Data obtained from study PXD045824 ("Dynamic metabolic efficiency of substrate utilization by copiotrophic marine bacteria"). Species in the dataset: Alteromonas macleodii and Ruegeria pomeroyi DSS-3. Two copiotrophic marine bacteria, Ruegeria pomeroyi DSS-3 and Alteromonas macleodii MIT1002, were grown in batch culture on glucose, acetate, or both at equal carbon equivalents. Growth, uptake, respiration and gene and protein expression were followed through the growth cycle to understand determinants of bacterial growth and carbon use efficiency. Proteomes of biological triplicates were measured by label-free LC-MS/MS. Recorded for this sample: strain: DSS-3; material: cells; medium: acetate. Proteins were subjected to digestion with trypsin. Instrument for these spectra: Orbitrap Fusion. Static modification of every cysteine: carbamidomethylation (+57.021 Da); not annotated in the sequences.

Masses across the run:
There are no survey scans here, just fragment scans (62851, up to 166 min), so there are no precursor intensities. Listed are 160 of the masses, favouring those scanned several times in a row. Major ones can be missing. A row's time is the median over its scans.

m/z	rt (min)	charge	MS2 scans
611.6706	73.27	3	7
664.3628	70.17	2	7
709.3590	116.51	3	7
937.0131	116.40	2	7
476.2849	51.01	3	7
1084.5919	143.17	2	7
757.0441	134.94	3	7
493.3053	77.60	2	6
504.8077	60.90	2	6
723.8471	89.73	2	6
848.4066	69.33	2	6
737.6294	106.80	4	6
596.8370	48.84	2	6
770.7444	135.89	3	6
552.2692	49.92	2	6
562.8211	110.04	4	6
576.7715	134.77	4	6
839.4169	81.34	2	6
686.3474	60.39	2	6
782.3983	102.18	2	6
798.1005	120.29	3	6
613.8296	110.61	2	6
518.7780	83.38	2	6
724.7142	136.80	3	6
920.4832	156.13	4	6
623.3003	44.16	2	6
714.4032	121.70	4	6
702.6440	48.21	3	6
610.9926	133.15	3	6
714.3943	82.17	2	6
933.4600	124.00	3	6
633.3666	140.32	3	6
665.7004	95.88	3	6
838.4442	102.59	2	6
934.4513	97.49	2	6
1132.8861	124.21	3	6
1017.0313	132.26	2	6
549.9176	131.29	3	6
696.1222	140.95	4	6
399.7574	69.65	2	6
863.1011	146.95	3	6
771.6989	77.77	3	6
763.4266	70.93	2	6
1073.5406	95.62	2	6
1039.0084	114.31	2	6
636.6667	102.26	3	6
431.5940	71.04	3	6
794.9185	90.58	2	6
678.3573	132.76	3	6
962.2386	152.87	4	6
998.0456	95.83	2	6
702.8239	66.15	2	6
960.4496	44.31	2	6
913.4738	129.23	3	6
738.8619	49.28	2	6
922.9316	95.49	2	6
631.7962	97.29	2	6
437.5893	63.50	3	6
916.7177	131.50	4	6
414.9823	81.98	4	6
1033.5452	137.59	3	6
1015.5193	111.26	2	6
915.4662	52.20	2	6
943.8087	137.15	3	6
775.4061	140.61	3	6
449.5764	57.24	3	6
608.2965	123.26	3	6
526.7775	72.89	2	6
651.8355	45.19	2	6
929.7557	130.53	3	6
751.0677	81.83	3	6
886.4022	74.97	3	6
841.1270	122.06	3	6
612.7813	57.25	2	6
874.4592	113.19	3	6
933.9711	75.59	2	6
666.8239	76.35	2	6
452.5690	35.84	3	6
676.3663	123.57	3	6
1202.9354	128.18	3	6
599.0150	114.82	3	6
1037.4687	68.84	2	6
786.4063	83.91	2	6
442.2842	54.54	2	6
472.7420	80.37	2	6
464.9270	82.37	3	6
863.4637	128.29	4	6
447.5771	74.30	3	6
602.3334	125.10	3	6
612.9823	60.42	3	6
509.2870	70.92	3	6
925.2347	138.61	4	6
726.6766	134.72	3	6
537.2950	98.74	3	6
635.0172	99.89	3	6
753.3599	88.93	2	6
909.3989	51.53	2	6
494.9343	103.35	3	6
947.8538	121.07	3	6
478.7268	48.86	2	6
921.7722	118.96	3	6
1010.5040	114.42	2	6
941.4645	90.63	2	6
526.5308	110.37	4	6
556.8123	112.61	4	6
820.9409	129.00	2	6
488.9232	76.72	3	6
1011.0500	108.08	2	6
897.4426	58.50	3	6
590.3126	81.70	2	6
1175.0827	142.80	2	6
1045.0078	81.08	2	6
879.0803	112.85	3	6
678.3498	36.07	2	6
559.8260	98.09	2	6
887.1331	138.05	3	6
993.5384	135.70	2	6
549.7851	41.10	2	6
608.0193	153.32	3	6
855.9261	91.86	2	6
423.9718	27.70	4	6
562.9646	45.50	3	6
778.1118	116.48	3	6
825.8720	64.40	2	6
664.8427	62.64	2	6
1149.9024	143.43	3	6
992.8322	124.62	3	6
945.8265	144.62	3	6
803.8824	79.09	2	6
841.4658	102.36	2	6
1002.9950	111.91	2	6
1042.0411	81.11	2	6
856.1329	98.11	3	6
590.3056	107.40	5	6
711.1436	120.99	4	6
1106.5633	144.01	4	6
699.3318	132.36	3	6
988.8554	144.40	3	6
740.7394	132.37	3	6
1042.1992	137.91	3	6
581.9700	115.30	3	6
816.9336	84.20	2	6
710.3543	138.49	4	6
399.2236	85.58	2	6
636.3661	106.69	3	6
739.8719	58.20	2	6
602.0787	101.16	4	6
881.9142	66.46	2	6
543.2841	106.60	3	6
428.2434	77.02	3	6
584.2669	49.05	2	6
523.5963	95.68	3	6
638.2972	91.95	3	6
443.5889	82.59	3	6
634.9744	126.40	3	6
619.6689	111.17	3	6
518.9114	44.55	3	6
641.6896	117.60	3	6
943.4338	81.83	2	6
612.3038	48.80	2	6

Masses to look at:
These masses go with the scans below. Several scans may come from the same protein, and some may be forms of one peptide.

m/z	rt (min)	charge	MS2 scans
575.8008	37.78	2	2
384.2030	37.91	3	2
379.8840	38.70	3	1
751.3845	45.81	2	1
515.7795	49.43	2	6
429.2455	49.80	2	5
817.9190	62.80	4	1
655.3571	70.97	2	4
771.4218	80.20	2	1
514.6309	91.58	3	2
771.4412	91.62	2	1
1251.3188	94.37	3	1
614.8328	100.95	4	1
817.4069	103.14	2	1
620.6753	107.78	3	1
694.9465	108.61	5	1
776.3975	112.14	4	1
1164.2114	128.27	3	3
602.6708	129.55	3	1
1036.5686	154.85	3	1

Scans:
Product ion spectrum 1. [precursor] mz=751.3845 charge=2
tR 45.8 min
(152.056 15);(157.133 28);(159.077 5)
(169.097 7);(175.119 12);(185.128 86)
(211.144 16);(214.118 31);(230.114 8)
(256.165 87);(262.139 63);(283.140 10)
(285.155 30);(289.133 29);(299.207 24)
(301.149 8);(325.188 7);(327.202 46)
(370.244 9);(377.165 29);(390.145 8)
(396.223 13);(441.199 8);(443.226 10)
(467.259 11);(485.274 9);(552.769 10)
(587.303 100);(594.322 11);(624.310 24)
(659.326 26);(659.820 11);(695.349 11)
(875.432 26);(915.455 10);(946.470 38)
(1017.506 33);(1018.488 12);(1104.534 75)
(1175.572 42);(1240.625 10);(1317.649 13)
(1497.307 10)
Assignments:
262.139 y2
377.165 y3
587.303 y5
875.432 y7
946.470 y8
1017.506 y9
1104.534 y10
552.769 y10++
1175.572 y11
1317.649 y13
659.326 y13++
185.128 b2
256.165 b3
327.202 b4
485.274 b6
1240.625 b13
467.259 b6-H2O
157.133 a2
299.207 a4
159.077 int. AS
211.144 int. PI
214.118 int. AAA
230.114 int. AAS
285.155 int. AAAA
289.133 int. CK
301.149 int. AAAS
390.145 int. SAAC
441.199 int. PIDD
Sequence: LAAAASAACKPIDDK (99%)
Source protein: Xanthine dehydrogenase family protein, medium subunit (SPOA0412, Q5LKG9)

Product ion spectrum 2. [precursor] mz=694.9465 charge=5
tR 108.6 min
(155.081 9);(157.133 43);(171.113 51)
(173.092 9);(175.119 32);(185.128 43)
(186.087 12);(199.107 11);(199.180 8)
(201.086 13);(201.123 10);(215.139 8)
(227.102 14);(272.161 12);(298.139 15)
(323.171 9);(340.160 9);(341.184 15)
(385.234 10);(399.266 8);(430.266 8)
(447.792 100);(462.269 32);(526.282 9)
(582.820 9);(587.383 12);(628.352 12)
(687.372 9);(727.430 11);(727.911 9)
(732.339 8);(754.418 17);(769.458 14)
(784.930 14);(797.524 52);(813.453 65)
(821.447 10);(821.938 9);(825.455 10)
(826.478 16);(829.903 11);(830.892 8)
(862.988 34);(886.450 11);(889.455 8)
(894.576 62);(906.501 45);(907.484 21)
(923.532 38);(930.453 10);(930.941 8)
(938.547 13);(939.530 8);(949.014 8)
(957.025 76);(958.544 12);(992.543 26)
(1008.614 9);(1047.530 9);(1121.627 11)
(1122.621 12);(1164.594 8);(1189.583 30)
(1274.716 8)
Assignments: none made
Sequence: not identified

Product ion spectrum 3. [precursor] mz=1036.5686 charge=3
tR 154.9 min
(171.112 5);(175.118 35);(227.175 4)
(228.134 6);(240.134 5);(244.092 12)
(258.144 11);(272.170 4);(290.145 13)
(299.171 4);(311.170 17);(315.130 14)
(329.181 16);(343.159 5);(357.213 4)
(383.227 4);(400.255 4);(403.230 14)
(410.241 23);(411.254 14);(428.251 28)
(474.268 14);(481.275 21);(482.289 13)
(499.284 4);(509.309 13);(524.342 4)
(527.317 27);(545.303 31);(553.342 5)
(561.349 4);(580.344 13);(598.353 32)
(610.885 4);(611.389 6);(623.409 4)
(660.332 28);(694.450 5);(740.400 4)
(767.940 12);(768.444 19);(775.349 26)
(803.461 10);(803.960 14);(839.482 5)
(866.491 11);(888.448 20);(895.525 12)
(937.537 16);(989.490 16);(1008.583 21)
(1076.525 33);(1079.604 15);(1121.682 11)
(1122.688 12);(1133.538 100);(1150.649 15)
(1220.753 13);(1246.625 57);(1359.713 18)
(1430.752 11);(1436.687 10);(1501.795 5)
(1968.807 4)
Assignments:
175.118 y1
290.145 y2
403.230 y3
474.268 y4
545.303 y5
660.332 y6
775.349 y7
888.448 y8
989.490 y9
1076.525 y10
1133.538 y11
1246.625 y12
1359.713 y13
1430.752 y14
1501.795 y15
357.213 b4
428.251 b5
527.317 b6
598.353 b7
895.525 b10
1121.682 b12
1220.753 b13
410.241 b5-H2O
509.309 b6-H2O
580.344 b7-H2O
400.255 a5
171.112 int. LG
227.175 int. LL
228.134 int. VQ
240.134 int. SLG-H2O
244.092 int. QD
258.144 int. SLG
299.171 int. GAVA
315.130 int. QDA
329.181 int. SLGA
343.159 int. VQD
524.342 int. PTVLL
623.409 int. PTVLLV
1122.688 b12 isotope
Sequence: VSLGAVAPTVLLVQDAAAAIIGSTLDDAALDR picked at isotope +1 (95%); alternatively VSLGAVAPTVLLVQ[Deamidated]DAAAAIIGSTLDDAALDR (5%)
Source protein: Xanthine dehydrogenase family protein, medium subunit (SPOA0412, Q5LKG9)

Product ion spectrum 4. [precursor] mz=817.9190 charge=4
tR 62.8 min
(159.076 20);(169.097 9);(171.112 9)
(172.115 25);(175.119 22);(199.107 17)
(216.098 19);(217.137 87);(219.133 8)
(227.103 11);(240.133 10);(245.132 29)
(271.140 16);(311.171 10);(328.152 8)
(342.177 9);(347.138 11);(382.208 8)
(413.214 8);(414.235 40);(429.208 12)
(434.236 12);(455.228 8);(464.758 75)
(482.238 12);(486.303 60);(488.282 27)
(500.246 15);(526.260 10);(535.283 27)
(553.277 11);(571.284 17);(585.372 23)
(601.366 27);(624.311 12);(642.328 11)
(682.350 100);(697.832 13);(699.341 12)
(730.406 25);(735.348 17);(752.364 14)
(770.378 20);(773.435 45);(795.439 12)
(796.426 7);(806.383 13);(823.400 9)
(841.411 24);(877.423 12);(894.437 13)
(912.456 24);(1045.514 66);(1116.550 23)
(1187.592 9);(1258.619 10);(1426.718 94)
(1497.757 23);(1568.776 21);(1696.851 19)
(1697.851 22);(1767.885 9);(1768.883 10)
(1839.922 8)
Assignments: none made
Sequence: no peptide assigned

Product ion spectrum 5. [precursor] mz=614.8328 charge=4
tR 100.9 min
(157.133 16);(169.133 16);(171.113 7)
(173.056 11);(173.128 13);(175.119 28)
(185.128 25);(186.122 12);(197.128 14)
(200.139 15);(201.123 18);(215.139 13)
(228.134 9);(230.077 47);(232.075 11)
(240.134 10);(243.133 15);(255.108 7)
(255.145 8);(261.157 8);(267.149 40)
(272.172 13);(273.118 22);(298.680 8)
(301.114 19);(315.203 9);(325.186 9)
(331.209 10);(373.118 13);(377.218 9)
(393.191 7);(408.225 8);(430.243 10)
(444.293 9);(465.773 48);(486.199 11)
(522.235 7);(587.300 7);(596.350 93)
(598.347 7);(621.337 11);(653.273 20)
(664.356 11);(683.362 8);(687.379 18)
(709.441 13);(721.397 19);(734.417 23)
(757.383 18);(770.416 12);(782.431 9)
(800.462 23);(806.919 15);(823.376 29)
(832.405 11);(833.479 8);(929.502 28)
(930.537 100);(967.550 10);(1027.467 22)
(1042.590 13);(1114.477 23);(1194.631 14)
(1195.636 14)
Assignments: none made
Sequence: unidentified
A peptide near this m/z would explain some peaks: LALELNEIGVR [z=2] - y1 175.119, b2 185.128, y3 331.209, y4 444.293, y6 687.379, y7 800.462, y8 929.502, y9 1042.590

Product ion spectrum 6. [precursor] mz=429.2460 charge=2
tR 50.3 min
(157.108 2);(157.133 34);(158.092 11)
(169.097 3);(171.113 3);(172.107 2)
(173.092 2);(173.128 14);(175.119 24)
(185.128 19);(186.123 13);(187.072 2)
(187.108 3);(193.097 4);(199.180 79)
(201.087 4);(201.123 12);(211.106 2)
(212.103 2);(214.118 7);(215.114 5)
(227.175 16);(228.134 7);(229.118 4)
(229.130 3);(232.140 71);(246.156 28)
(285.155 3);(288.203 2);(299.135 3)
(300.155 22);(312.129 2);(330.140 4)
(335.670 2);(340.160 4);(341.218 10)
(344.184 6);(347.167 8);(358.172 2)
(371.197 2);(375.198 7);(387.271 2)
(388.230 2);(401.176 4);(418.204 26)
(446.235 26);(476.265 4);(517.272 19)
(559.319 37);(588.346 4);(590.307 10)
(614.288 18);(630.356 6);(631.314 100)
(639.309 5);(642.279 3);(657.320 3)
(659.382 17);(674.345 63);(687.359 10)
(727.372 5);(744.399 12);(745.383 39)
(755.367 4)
Assignments:
175.119 y1
232.140 y2
347.167 y3
418.204 y4
517.272 y5
631.314 y6
744.399 y7
227.175 b2
341.218 b3
157.108 y1-H2O
158.092 y1-NH3
215.114 y2-NH3
330.140 y3-NH3
401.176 y4-NH3
614.288 y6-NH3
727.372 y7-NH3
199.180 a2
171.113 int. VA
186.123 int. NV-CO
187.072 int. AD
214.118 int. NV
228.134 int. IN
285.155 int. NVA
Sequence: LINVADGR (99%)
Source protein: Uncharacterized protein (SPO3814, Q5LLV7)
Probable co-eluting peptide: LADLAEAR [z=2] - b2 185.128, y2 246.156, b3 300.155, y3 375.198, y4 446.235, y5 559.319, y6 674.345, y7 745.383

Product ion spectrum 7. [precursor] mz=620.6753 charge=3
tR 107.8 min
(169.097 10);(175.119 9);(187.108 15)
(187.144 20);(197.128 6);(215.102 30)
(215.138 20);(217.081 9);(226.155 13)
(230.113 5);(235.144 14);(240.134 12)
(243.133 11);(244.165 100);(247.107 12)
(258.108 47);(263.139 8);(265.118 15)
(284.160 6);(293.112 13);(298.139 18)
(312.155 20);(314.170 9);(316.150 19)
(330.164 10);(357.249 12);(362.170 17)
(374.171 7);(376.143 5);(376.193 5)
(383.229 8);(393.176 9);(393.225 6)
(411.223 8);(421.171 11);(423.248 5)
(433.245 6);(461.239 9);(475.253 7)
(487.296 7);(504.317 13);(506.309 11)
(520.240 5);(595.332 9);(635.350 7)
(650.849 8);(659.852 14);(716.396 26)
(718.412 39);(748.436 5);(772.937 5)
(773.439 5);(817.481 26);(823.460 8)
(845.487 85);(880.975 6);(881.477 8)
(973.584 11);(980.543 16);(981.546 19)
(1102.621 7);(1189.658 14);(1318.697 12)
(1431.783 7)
Assignments:
175.119 y1
393.225 y3
506.309 y4
635.350 y5
748.436 y6
845.487 y7
423.248 y7++
973.584 y8
487.296 y8++
1102.621 y9
1189.658 y10
595.332 y10++
1318.697 y11
659.852 y11++
1431.783 y12
716.396 y12++
772.937 y13++
823.460 y14++
880.975 y15++
215.102 b2
316.150 b3
650.849 y11-H2O++
298.139 b3-H2O
411.223 b4-H2O
187.108 a2
312.155 int. DTI-H2O
330.164 int. DTI
461.239 int. EIFA
773.439 y13++ isotope
881.477 y15++ isotope
Sequence: VDTIIESEKPLEIFAR (99%)
Source protein: Uncharacterized protein (SPO3814, Q5LLV7)
Probable co-eluting peptide: GAEYVVDFLPK [z=2] - y2 244.165, b3 258.108, y3 357.249, b4 421.171, y4 504.317, b5 520.240, y6 718.412, y7 817.481, y8 980.543

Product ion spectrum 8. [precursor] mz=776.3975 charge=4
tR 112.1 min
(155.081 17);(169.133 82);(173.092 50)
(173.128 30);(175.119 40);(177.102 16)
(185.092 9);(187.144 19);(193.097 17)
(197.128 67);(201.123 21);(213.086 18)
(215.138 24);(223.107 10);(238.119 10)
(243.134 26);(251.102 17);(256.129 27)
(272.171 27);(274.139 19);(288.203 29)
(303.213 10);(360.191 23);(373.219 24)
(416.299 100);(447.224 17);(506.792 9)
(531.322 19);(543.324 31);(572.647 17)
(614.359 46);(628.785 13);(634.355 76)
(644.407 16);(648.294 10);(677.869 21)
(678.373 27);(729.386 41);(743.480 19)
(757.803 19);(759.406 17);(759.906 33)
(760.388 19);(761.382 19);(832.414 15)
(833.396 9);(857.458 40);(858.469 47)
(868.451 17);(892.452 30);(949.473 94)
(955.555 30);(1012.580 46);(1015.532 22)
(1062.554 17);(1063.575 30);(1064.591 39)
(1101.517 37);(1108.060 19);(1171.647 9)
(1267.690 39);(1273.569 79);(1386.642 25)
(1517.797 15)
Assignments: none made
Sequence: unidentified

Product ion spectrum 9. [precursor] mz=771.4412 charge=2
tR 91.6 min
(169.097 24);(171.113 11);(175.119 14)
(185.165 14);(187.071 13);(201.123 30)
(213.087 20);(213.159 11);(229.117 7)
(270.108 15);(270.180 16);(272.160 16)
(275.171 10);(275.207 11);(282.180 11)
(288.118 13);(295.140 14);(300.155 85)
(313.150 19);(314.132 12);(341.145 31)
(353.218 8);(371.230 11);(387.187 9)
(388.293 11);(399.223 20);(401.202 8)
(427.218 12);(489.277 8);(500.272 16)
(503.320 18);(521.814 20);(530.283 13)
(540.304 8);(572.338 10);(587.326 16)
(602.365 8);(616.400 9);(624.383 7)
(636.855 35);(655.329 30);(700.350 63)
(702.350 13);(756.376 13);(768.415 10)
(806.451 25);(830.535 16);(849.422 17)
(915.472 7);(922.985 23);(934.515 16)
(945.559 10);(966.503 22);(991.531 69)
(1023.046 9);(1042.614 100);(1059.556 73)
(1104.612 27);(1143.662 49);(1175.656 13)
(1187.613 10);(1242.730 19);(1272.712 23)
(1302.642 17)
Assignments:
275.207 y2
388.293 y3
503.320 y4
616.400 y5
830.535 y7
945.559 y8
1042.614 y9
521.814 y9++
1143.662 y10
572.338 y10++
1242.730 y11
187.071 b2
300.155 b3
399.223 b4
500.272 b5
272.160 a3
371.230 a4
314.132 int. TPD
427.218 int. PDTL
540.304 int. PDTLI
655.329 int. PDTLID
Sequence: ADIVTPDTLIDIKK (99%)
Source protein: Xanthine dehydrogenase family protein, medium subunit (SPOA0412, Q5LKG9)
Probable co-eluting peptide: AAEPALGQGFITAAAR [z=2] - y1 175.119, y5 489.277, y6 602.365, y8 806.451, y9 934.515, y10 991.531, y11 1104.612, y12 1175.656, y13 1272.712

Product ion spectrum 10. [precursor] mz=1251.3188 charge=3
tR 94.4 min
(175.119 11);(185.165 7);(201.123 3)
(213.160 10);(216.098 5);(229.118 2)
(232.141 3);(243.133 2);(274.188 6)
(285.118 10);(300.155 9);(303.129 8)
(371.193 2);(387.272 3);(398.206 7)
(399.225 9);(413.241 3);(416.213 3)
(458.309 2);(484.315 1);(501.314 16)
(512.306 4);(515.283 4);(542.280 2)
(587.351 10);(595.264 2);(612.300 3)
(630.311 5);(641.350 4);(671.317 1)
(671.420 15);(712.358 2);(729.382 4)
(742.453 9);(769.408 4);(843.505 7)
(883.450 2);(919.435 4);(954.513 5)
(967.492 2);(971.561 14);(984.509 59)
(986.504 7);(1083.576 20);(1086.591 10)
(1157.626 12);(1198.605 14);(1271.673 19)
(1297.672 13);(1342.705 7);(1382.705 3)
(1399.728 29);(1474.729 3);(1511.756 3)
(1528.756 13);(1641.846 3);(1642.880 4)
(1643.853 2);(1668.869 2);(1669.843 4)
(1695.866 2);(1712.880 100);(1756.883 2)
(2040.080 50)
Assignments: none made
Sequence: unassigned

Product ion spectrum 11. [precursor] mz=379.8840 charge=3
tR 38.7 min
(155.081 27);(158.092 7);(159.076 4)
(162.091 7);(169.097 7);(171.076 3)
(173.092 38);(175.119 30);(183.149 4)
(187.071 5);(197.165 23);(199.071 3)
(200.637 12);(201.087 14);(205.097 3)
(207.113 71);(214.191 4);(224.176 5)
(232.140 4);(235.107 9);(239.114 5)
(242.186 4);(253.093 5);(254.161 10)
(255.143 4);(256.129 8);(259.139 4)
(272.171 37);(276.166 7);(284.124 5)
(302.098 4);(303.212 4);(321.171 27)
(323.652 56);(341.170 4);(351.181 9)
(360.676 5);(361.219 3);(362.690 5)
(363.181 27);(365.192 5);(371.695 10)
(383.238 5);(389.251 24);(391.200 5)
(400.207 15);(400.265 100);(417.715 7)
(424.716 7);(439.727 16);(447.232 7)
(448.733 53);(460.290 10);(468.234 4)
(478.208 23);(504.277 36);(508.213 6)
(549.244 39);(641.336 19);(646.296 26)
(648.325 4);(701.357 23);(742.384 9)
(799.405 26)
Assignments:
175.119 y1
276.166 y2
389.251 y3
504.277 y4
641.336 y5
321.171 y5++
742.384 y6
371.695 y6++
799.405 y7
400.207 y7++
448.733 y8++
242.186 b2
158.092 y1-NH3
259.139 y2-NH3
362.690 y6-H2O++
363.181 y6-NH3++
391.200 y7-H2O++
439.727 y8-H2O++
224.176 b2-H2O
214.191 a2
256.129 int. PGT
508.213 int. PGTHD
Sequence: KIPGTHDITR (99%)
Source protein: Xanthine dehydrogenase family protein, medium subunit (SPOA0412, Q5LKG9)

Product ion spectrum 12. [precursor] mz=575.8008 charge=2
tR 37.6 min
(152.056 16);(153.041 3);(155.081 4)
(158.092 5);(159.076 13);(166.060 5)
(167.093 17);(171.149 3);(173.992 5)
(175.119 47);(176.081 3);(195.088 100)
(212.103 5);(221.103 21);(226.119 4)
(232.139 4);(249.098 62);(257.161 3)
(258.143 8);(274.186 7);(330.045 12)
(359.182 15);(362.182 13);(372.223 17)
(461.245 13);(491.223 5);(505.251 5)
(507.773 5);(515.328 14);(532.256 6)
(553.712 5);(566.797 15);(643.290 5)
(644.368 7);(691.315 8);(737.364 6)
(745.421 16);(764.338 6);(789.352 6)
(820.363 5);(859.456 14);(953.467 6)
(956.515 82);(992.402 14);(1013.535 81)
Assignments:
175.119 y1
274.186 y2
515.328 y4
644.368 y5
745.421 y6
859.456 y7
956.515 y8
1013.535 y9
195.088 b2
764.338 b7
158.092 y1-NH3
257.161 y2-NH3
167.093 a2
566.797 parent-H2O++
155.081 int. GP
212.103 int. PN
Sequence: HGPNTEQIVR (99%)
Source protein: Uncharacterized protein (SPO3814, Q5LLV7)

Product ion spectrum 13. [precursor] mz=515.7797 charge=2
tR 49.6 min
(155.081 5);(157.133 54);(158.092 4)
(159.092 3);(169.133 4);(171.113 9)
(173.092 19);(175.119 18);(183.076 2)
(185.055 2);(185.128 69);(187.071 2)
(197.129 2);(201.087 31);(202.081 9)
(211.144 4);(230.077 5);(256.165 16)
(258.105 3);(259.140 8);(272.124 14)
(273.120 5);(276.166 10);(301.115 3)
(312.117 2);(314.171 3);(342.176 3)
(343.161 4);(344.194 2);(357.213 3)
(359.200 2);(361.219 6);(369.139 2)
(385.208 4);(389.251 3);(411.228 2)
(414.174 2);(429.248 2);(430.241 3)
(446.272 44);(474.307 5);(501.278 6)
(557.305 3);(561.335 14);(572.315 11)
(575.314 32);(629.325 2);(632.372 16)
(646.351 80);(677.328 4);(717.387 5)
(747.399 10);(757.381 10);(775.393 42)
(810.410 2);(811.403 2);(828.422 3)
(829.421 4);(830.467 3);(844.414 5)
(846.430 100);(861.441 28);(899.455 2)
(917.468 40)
Assignments:
175.119 y1
276.166 y2
389.251 y3
446.272 y4
575.314 y5
646.351 y6
775.393 y7
846.430 y8
917.468 y9
185.128 b2
256.165 b3
385.208 b4
158.092 y1-NH3
259.140 y2-NH3
429.248 y4-NH3
557.305 y5-H2O
629.325 y6-NH3
757.381 y7-H2O
828.422 y8-H2O
899.455 y9-H2O
157.133 a2
357.213 a4
171.113 int. GI
173.092 int. AE-CO
183.076 int. AE-H2O
187.071 int. EG
201.087 int. AE
272.124 int. AAE
343.161 int. AAEA
Sequence: LAAEAEGITR (99%)
Source protein: Xanthine dehydrogenase family protein, medium subunit (SPOA0412, Q5LKG9)

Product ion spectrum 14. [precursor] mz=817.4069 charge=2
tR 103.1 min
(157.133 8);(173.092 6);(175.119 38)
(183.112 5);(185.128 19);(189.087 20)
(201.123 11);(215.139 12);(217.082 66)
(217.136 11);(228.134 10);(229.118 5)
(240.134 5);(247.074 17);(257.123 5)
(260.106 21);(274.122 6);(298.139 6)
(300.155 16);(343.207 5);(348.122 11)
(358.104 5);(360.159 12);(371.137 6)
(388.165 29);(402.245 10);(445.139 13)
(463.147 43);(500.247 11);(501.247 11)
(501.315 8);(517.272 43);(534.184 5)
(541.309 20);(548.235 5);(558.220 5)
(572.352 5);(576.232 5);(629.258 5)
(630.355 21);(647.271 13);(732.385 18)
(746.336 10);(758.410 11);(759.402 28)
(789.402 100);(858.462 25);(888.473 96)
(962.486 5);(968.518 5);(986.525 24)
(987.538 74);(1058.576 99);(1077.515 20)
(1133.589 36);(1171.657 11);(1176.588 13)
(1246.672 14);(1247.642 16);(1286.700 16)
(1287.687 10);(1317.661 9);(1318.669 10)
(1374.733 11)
Assignments:
175.119 y1
402.245 y3
501.315 y4
572.352 y5
732.385 y6
789.402 y7
888.473 y8
987.538 y9
1058.576 y10
1171.657 y11
1286.700 y12
217.082 b2
348.122 b3
463.147 b4
576.232 b5
647.271 b6
746.336 b7
445.139 b4-H2O
558.220 b5-H2O
629.258 b6-H2O
189.087 a2
548.235 a5
157.133 int. IA-CO
185.128 int. IA
201.123 int. DI-CO
228.134 int. NL
229.118 int. DI
247.074 int. MD
300.155 int. DIA
360.159 int. MDI
388.165 int. VGCA
Sequence: SEMDIAVVGCAVNLR (99%)
Source protein: Xanthine dehydrogenase family protein, medium subunit (SPOA0412, Q5LKG9)

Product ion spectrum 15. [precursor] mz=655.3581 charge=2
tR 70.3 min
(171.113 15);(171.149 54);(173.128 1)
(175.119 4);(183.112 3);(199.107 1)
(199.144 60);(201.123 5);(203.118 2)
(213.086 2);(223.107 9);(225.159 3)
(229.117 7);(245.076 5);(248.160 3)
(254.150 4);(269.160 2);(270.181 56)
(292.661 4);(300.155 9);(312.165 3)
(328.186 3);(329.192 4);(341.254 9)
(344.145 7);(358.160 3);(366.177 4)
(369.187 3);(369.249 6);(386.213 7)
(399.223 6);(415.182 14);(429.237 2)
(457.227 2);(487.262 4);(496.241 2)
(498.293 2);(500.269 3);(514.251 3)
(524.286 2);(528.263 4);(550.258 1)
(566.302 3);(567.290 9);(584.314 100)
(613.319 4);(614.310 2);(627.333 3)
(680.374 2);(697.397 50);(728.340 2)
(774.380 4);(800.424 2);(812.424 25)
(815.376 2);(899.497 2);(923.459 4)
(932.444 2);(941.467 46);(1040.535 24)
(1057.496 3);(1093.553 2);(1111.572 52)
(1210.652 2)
Assignments:
175.119 y1
329.192 y3
386.213 y4
487.262 y5
584.314 y6
292.661 y6++
697.397 y7
812.424 y8
941.467 y9
1040.535 y10
1111.572 y11
199.144 b2
270.181 b3
369.249 b4
498.293 b5
613.319 b6
312.165 y3-NH3
369.187 y4-NH3
566.302 y6-H2O
567.290 y6-NH3
680.374 y7-NH3
923.459 y9-H2O
1093.553 y11-H2O
171.149 a2
341.254 a4
171.113 int. VA
199.107 int. PT
201.123 int. VE-CO
229.117 int. VE
245.076 int. ED
300.155 int. AVE
344.145 int. VED
358.160 int. EDI
399.223 int. VAVE
415.182 int. AVED
457.227 int. VEDI
Sequence: VVAVEDIPTGPGR (99%)
Source protein: Xanthine dehydrogenase family protein, medium subunit (SPOA0412, Q5LKG9)

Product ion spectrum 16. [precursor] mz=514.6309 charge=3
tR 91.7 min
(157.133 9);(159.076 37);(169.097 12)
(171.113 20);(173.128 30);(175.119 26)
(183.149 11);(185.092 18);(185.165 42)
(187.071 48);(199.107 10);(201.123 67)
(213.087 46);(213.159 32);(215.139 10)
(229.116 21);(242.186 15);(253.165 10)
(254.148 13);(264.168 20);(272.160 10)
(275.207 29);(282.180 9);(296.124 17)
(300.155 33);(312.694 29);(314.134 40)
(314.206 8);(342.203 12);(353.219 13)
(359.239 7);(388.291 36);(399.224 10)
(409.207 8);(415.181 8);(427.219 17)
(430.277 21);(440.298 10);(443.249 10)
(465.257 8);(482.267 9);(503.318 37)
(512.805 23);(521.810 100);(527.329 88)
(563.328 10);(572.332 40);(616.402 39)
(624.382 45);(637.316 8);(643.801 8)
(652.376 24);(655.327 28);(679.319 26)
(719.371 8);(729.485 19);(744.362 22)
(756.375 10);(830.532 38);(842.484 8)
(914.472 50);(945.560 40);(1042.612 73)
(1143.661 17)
The same neutral mass as scan 9, at another charge and at about the same time. Shared peaks include scan 9's y4, y5, y7, y8, y9, y9++, y10 and y10++.
Assignments:
275.207 y2
388.291 y3
503.318 y4
616.402 y5
729.485 y6
830.532 y7
945.560 y8
1042.612 y9
521.810 y9++
1143.661 y10
572.332 y10++
187.071 b2
300.155 b3
399.224 b4
512.805 y9-H2O++
563.328 y10-H2O++
159.076 a2
272.160 a3
173.128 int. VT-CO
185.092 int. PD-CO
185.165 int. IV-CO
199.107 int. TP
201.123 int. VT
213.087 int. PD
213.159 int. IV
215.139 int. TL
229.116 int. DI
242.186 int. IK
296.124 int. TPD-H2O
314.134 int. TPD
314.206 int. IVT
342.203 int. LID
415.181 int. TPDT
427.219 int. PDTL
443.249 int. DTLI
655.327 int. PDTLID
Sequence: ADIVTPDTLIDIKK (99%)
Source protein: Xanthine dehydrogenase family protein, medium subunit (SPOA0412, Q5LKG9)
Probable co-eluting peptide: GLIRPDFDPPALAR [z=3] - b2 171.113, y1 175.119, y3 359.239, y4 430.277, b4 440.298, y5 527.329, y6 624.382, b6 652.376, b8 914.472

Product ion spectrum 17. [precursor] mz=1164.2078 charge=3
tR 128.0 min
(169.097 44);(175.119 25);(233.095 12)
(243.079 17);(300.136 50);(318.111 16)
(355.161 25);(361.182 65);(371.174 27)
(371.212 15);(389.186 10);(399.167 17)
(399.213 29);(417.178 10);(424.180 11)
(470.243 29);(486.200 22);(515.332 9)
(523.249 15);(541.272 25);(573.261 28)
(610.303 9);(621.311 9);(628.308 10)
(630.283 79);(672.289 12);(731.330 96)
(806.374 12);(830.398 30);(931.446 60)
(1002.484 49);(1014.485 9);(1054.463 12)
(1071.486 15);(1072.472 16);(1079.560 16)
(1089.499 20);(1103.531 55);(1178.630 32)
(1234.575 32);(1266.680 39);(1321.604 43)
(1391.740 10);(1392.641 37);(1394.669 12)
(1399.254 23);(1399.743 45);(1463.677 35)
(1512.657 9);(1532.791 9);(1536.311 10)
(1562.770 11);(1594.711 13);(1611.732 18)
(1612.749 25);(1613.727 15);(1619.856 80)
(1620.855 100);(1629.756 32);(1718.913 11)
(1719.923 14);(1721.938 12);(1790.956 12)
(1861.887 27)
Assignments:
175.119 y1
361.182 y3
573.261 y5
630.283 y6
731.330 y7
830.398 y8
931.446 y9
1103.531 y11
1234.575 y12
1321.604 y13
1392.641 y14
1463.677 y15
1861.887 y19
1089.499 b11
1629.756 b17
1594.711 y33-NH3++
1071.486 b11-H2O
1072.472 b11-NH3
1611.732 b17-H2O
169.097 int. PA
233.095 int. MT
300.136 int. PAM
355.161 int. PAAD
470.243 int. PAMVA
1612.749 b17-H2O isotope
Sequence: ATLTGNLCNGSPAADSVPAMVAASMTATVTGPDGER (90%)
Source protein: Xanthine dehydrogenase family protein, medium subunit (SPOA0412, Q5LKG9)
Probable co-eluting peptide: EMGVSSVPTFIVANQHAVPGAQPPELWEQVIR [z=3] - b3 318.111, b4 417.178, y4 515.332, y10 1266.680, y14 1619.856, y15 1718.913

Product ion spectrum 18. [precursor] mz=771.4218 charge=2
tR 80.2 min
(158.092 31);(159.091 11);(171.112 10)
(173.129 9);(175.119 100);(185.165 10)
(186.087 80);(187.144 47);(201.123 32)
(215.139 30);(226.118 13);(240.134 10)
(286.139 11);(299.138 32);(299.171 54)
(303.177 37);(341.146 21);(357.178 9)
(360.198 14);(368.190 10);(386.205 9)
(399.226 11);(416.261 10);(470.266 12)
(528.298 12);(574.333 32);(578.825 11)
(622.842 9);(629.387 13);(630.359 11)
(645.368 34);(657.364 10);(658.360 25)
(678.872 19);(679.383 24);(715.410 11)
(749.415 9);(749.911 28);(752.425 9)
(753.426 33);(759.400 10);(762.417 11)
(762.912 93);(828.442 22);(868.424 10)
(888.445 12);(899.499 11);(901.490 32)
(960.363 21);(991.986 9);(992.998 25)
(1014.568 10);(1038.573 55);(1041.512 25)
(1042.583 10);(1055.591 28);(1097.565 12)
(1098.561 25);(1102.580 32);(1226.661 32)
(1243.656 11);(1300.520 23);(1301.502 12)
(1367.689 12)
Assignments:
175.119 y1
303.177 y2
360.198 y3
629.387 y5
1055.591 y9
528.298 y9++
578.825 y10++
1243.656 y11
186.087 b2
299.171 b3
386.205 b4
828.442 y7-NH3
1038.573 y9-NH3
1226.661 y11-NH3
368.190 b4-H2O
679.383 b7-H2O
158.092 a2
762.417 parent-H2O++
762.912 parent-NH3++
173.129 int. LS-CO
201.123 int. LS
286.139 int. STP
399.226 int. LSTP
Sequence: NALSTPLSELRGQR (99%)
Source protein: Uncharacterized protein (SPO3814, Q5LLV7)

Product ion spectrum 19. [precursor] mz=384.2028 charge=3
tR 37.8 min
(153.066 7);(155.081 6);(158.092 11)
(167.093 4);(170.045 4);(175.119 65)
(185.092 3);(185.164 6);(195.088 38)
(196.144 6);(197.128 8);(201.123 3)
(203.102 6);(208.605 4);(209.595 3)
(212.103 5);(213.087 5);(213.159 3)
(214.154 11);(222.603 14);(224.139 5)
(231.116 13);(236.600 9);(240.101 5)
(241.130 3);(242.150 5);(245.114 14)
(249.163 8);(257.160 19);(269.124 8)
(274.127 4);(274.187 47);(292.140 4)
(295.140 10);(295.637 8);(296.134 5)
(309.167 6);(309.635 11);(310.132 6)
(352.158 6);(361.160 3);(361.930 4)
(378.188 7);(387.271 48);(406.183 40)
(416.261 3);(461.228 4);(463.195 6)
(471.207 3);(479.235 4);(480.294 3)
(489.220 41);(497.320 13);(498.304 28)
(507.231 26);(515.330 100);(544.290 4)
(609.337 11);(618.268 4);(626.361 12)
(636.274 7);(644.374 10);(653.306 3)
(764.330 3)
Same neutral mass as scan 12, at another charge and at about the same time. Shared peaks include scan 12's b2, b7, y1, y2, y4 and y5.
Assignments:
175.119 y1
274.187 y2
387.271 y3
515.330 y4
644.374 y5
195.088 b2
292.140 b3
406.183 b4
507.231 b5
636.274 b6
764.330 b7
158.092 y1-NH3
257.160 y2-NH3
497.320 y4-H2O
498.304 y4-NH3
626.361 y5-H2O
274.127 b3-H2O
489.220 b5-H2O
245.114 b5-H2O++
618.268 b6-H2O
309.635 b6-H2O++
167.093 a2
378.188 a4
479.235 a5
155.081 int. GP
185.164 int. IV-CO
212.103 int. PN
213.159 int. IV
214.154 int. QI-CO
242.150 int. QI
269.124 int. GPN
Sequence: HGPNTEQIVR (99%)
Source protein: Uncharacterized protein (SPO3814, Q5LLV7)

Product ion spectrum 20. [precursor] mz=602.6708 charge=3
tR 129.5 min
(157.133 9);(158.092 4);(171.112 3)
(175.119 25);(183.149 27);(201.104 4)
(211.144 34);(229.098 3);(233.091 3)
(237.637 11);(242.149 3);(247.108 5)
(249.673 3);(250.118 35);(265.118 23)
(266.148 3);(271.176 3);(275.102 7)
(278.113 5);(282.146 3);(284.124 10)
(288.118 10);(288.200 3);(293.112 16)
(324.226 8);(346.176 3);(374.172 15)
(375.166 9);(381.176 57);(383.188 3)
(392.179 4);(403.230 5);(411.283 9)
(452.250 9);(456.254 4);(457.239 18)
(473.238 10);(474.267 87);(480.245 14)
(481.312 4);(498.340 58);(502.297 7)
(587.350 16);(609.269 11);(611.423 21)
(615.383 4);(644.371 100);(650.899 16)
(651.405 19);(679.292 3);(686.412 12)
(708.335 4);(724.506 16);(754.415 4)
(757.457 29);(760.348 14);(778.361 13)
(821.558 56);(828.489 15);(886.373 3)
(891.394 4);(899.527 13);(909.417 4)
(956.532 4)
Assignments:
175.119 y1
288.200 y2
498.340 y4
249.673 y4++
611.423 y5
724.506 y6
821.558 y7
411.283 y7++
650.899 y12++
278.113 b2
375.166 b3
886.373 b8
158.092 y1-NH3
271.176 y2-NH3
481.312 y4-NH3
250.118 a2
266.148 int. PPA
284.124 int. PAD
324.226 int. PLI
381.176 int. PPAD
480.245 int. PPADV
609.269 int. PMPPAD
651.405 y12++ isotope
Sequence: NYPMPPADVPLIPILR (99%)
Source protein: 8-oxo-dGTP diphosphatase (mutT, Q5LWL5)
Probable co-eluting peptide: EYVVSEAMAALGIPTTR [z=3] - b2 293.112, b3 392.179, y4 474.267, y5 587.350, y6 644.371, y7 757.457, b7 778.361, y8 828.489, y9 899.527

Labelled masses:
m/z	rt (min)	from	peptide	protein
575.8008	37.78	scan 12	HGPNTEQIVR	Uncharacterized protein (Q5LLV7)
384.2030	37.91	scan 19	HGPNTEQIVR	Uncharacterized protein (Q5LLV7)
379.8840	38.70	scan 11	KIPGTHDITR	Xanthine dehydrogenase family protein, medium subunit (Q5LKG9)
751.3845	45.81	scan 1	LAAAASAACKPIDDK	Xanthine dehydrogenase family protein, medium subunit (Q5LKG9)
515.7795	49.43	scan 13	LAAEAEGITR	Xanthine dehydrogenase family protein, medium subunit (Q5LKG9)
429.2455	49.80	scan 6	LINVADGR	Uncharacterized protein (Q5LLV7)
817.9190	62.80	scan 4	unknown	-
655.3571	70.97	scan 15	VVAVEDIPTGPGR	Xanthine dehydrogenase family protein, medium subunit (Q5LKG9)
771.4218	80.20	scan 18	NALSTPLSELRGQR	Uncharacterized protein (Q5LLV7)
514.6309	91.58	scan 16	ADIVTPDTLIDIKK	Xanthine dehydrogenase family protein, medium subunit (Q5LKG9)
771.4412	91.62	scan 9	ADIVTPDTLIDIKK	Xanthine dehydrogenase family protein, medium subunit (Q5LKG9)
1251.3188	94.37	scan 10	unknown	-
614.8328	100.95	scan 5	unknown	-
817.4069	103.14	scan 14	SEMDIAVVGCAVNLR	Xanthine dehydrogenase family protein, medium subunit (Q5LKG9)
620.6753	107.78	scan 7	VDTIIESEKPLEIFAR	Uncharacterized protein (Q5LLV7)
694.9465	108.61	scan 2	unknown	-
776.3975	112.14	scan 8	unknown	-
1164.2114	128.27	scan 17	ATLTGNLCNGSPAADSVPAMVAASMTATVTGPDGER	Xanthine dehydrogenase family protein, medium subunit (Q5LKG9)
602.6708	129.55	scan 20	NYPMPPADVPLIPILR	mutT
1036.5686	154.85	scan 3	VSLGAVAPTVLLVQDAAAAIIGSTLDDAALDR picked at isotope +1	Xanthine dehydrogenase family protein, medium subunit (Q5LKG9)

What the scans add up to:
- Scans 1, 3, 9, 11, 13, 14, 15, 16 and 17: 8 peptides of Xanthine dehydrogenase family protein, medium subunit (SPOA0412, Q5LKG9). These scans cover residues 15-24, 38-60, 106-154, 186-200 and 211-257 of its 293 residues.
- Scans 6, 7, 12, 18 and 19: 4 peptides of Uncharacterized protein (SPO3814, Q5LLV7). These scans cover residues 23-36, 49-56, 167-182 and 187-196 of its 253 residues.